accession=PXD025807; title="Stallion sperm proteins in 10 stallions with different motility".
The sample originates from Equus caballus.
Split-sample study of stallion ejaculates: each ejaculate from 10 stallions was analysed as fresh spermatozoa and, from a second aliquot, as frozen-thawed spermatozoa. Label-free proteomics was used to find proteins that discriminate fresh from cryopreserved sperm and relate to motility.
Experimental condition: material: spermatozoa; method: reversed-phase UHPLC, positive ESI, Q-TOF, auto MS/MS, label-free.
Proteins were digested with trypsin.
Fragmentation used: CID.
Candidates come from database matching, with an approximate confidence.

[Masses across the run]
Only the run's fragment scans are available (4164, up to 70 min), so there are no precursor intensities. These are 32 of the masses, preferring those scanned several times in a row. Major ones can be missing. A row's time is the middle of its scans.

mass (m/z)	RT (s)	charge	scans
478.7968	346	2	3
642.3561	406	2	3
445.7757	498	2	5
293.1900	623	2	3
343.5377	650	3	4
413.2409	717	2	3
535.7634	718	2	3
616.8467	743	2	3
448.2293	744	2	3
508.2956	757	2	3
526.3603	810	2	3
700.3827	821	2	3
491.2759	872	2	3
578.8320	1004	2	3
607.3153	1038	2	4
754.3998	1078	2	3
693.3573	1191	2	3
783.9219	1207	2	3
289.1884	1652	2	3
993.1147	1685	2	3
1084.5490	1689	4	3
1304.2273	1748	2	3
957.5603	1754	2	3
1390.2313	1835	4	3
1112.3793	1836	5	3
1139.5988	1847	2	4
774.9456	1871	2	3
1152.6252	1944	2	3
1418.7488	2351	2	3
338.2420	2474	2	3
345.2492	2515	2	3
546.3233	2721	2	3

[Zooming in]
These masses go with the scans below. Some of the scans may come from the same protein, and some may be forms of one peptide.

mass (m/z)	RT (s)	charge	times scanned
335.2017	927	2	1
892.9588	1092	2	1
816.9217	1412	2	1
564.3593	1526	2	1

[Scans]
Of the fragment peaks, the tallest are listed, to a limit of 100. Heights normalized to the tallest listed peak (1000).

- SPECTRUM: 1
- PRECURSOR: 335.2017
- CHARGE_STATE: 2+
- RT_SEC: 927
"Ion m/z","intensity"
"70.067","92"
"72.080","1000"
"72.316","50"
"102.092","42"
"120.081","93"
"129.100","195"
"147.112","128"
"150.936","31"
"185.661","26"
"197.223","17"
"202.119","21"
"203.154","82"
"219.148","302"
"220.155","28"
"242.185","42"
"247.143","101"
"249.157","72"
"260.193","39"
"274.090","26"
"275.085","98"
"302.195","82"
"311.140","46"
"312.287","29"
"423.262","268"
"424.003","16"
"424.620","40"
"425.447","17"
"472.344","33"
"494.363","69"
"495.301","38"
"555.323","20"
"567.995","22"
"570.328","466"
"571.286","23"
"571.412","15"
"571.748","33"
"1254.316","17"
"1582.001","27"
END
Peak identities: none made
Putative peptide: unidentified

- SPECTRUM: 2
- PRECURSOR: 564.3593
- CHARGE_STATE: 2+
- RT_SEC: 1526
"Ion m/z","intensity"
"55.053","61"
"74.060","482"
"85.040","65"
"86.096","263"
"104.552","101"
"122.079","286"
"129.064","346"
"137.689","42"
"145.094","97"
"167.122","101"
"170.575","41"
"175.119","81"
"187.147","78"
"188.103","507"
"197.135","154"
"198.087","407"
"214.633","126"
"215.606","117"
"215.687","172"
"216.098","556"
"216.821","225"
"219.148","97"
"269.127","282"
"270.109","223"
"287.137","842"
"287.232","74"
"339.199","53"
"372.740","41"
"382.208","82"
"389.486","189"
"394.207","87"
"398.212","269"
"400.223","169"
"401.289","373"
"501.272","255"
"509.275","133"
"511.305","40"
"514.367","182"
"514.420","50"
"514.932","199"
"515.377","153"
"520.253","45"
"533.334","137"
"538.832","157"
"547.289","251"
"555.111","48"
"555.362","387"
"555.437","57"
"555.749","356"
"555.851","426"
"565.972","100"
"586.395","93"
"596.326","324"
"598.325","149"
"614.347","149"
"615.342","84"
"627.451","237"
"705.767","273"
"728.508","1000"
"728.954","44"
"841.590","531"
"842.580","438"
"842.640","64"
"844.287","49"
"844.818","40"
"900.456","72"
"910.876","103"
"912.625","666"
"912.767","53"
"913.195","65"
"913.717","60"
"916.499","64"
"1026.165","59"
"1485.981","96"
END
Peak identities: 175.119 [y(1) +R], 401.289 [y(3) +LI], 514.367 [y(4) +I], 627.451 [y(5) +I], 728.508 [y(6) +T], 841.590 [y(7) +L], 912.625 [y(8) +A], 216.098 [b(2) +NT], 287.137 [b(3) +A], 400.223 [b(4) +L], 501.272 [b(5) +T], 614.347 [b(6) +I], 198.087 [b(2)-H2O], 269.127 [b(3)-H2O], 270.109 [b(3)-NH3], 382.208 [b(4)-H2O], 188.103 [a(2)], 555.362 [precursor-H2O^2], 555.851 [precursor-NH3^2], 74.060 [immonium T], 86.096 [immonium L/I]
Putative peptide: NTALTIILIR
Match confidence: secure

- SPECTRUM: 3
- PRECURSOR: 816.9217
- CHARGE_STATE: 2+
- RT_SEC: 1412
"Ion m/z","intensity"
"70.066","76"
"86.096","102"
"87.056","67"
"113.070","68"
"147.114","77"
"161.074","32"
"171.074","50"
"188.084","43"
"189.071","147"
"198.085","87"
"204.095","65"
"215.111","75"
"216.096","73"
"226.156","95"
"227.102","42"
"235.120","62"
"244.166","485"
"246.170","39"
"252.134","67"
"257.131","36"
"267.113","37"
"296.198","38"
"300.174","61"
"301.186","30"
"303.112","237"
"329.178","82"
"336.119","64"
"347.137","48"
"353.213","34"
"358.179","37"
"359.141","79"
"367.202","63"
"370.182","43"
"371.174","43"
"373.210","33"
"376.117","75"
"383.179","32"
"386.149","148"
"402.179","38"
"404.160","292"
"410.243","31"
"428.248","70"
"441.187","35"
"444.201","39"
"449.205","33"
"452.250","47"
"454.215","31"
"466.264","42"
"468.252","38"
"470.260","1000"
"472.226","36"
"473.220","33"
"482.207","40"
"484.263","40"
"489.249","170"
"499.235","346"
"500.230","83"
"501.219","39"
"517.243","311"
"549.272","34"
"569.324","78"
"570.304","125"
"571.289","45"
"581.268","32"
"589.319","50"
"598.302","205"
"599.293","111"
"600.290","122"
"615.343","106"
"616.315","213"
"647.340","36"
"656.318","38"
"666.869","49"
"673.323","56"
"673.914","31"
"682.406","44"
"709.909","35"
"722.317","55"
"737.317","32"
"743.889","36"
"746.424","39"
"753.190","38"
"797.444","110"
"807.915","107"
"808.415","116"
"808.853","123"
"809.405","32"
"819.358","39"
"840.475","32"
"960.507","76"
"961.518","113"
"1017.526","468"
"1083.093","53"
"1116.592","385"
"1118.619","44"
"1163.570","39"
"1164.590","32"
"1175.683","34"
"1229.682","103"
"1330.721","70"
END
Peak identities: 147.114 [y(1) +K], 244.166 [y(2) +P], 373.210 [y(3) +E], 470.260 [y(4) +P], 569.324 [y(5) +V], 682.406 [y(6) +L], 797.444 [y(7) +D], 960.507 [y(8) +Y], 1017.526 [y(9) +G], 1116.592 [y(10) +V], 1229.682 [y(11) +L], 615.343 [y(11)^2], 1330.721 [y(12) +T], 189.071 [b(2) +GM], 303.112 [b(3) +N], 404.160 [b(4) +T], 517.243 [b(5) +L], 616.315 [b(6) +V], 673.323 [b(7) +G], 1163.570 [b(11)], 226.156 [y(2)-H2O], 452.250 [y(4)-H2O], 386.149 [b(4)-H2O], 499.235 [b(5)-H2O], 598.302 [b(6)-H2O], 599.293 [b(6)-NH3], 656.318 [b(7)-NH3], 819.358 [b(8)-NH3], 161.074 [a(2)], 489.249 [a(5)], 807.915 [precursor-H2O^2], 808.415 [precursor-NH3^2], 198.085 [NT-H2O internal], 216.096 [NT internal], 227.102 [PE internal], 336.119 [GYD internal], 347.137 [MNT internal], 428.248 [NTLV internal], 449.205 [GYDL internal], 70.066 [immonium P], 86.096 [immonium L/I], 87.056 [immonium N]
Putative peptide: GMNTLVGYDLVPEPK
Match confidence: secure

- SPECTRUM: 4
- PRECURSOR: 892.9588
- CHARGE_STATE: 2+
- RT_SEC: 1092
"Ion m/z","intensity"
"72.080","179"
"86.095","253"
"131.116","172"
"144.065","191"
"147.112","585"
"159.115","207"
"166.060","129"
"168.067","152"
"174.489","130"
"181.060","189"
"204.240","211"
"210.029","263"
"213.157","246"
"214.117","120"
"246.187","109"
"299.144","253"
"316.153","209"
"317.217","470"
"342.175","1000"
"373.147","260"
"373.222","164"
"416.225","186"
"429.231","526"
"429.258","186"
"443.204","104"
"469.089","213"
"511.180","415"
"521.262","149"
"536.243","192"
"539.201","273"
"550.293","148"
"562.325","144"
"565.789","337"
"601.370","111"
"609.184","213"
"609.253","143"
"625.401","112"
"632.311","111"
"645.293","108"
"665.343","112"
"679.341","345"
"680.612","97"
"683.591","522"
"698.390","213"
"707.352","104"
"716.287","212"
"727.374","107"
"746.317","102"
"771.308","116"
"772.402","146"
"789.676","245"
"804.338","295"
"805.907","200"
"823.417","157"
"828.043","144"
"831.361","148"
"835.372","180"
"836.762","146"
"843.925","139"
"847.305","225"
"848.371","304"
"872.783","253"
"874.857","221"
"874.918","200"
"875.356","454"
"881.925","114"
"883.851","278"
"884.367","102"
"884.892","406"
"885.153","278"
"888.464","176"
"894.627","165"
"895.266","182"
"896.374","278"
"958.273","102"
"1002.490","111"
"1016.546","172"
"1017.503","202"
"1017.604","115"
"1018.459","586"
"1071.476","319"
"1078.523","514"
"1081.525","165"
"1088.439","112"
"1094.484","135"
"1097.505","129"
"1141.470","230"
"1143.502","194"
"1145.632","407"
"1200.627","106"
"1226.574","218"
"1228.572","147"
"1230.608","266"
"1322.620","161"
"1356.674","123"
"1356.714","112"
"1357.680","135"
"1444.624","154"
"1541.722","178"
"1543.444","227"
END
Peak identities: 147.112 [y(1) +K], 632.311 [y(5)], 888.464 [y(8) +GAK], 1017.503 [y(9) +E], 565.789 [y(10)^2 +I], 1356.674 [y(12) +PE], 316.153 [b(3) +DTV], 429.231 [b(4) +L], 72.080 [immonium V], 86.095 [immonium L/I], 1357.680 [y(12) iso1]
Putative peptide: DTVLPEIEGAKPQMEK
Match confidence: probable

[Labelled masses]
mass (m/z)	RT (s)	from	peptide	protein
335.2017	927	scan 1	unknown	-
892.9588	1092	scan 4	DTVLPEIEGAKPQMEK	SLC9B1
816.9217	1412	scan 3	GMNTLVGYDLVPEPK	COX5A
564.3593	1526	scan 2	NTALTIILIR	SLC9B1

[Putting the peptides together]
- Scans 2 and 4: 2 peptides of Solute carrier family 9 member B1 (SLC9B1, F6SVC3). These scans cover residues 38-53 and 157-166 of its 513 residues.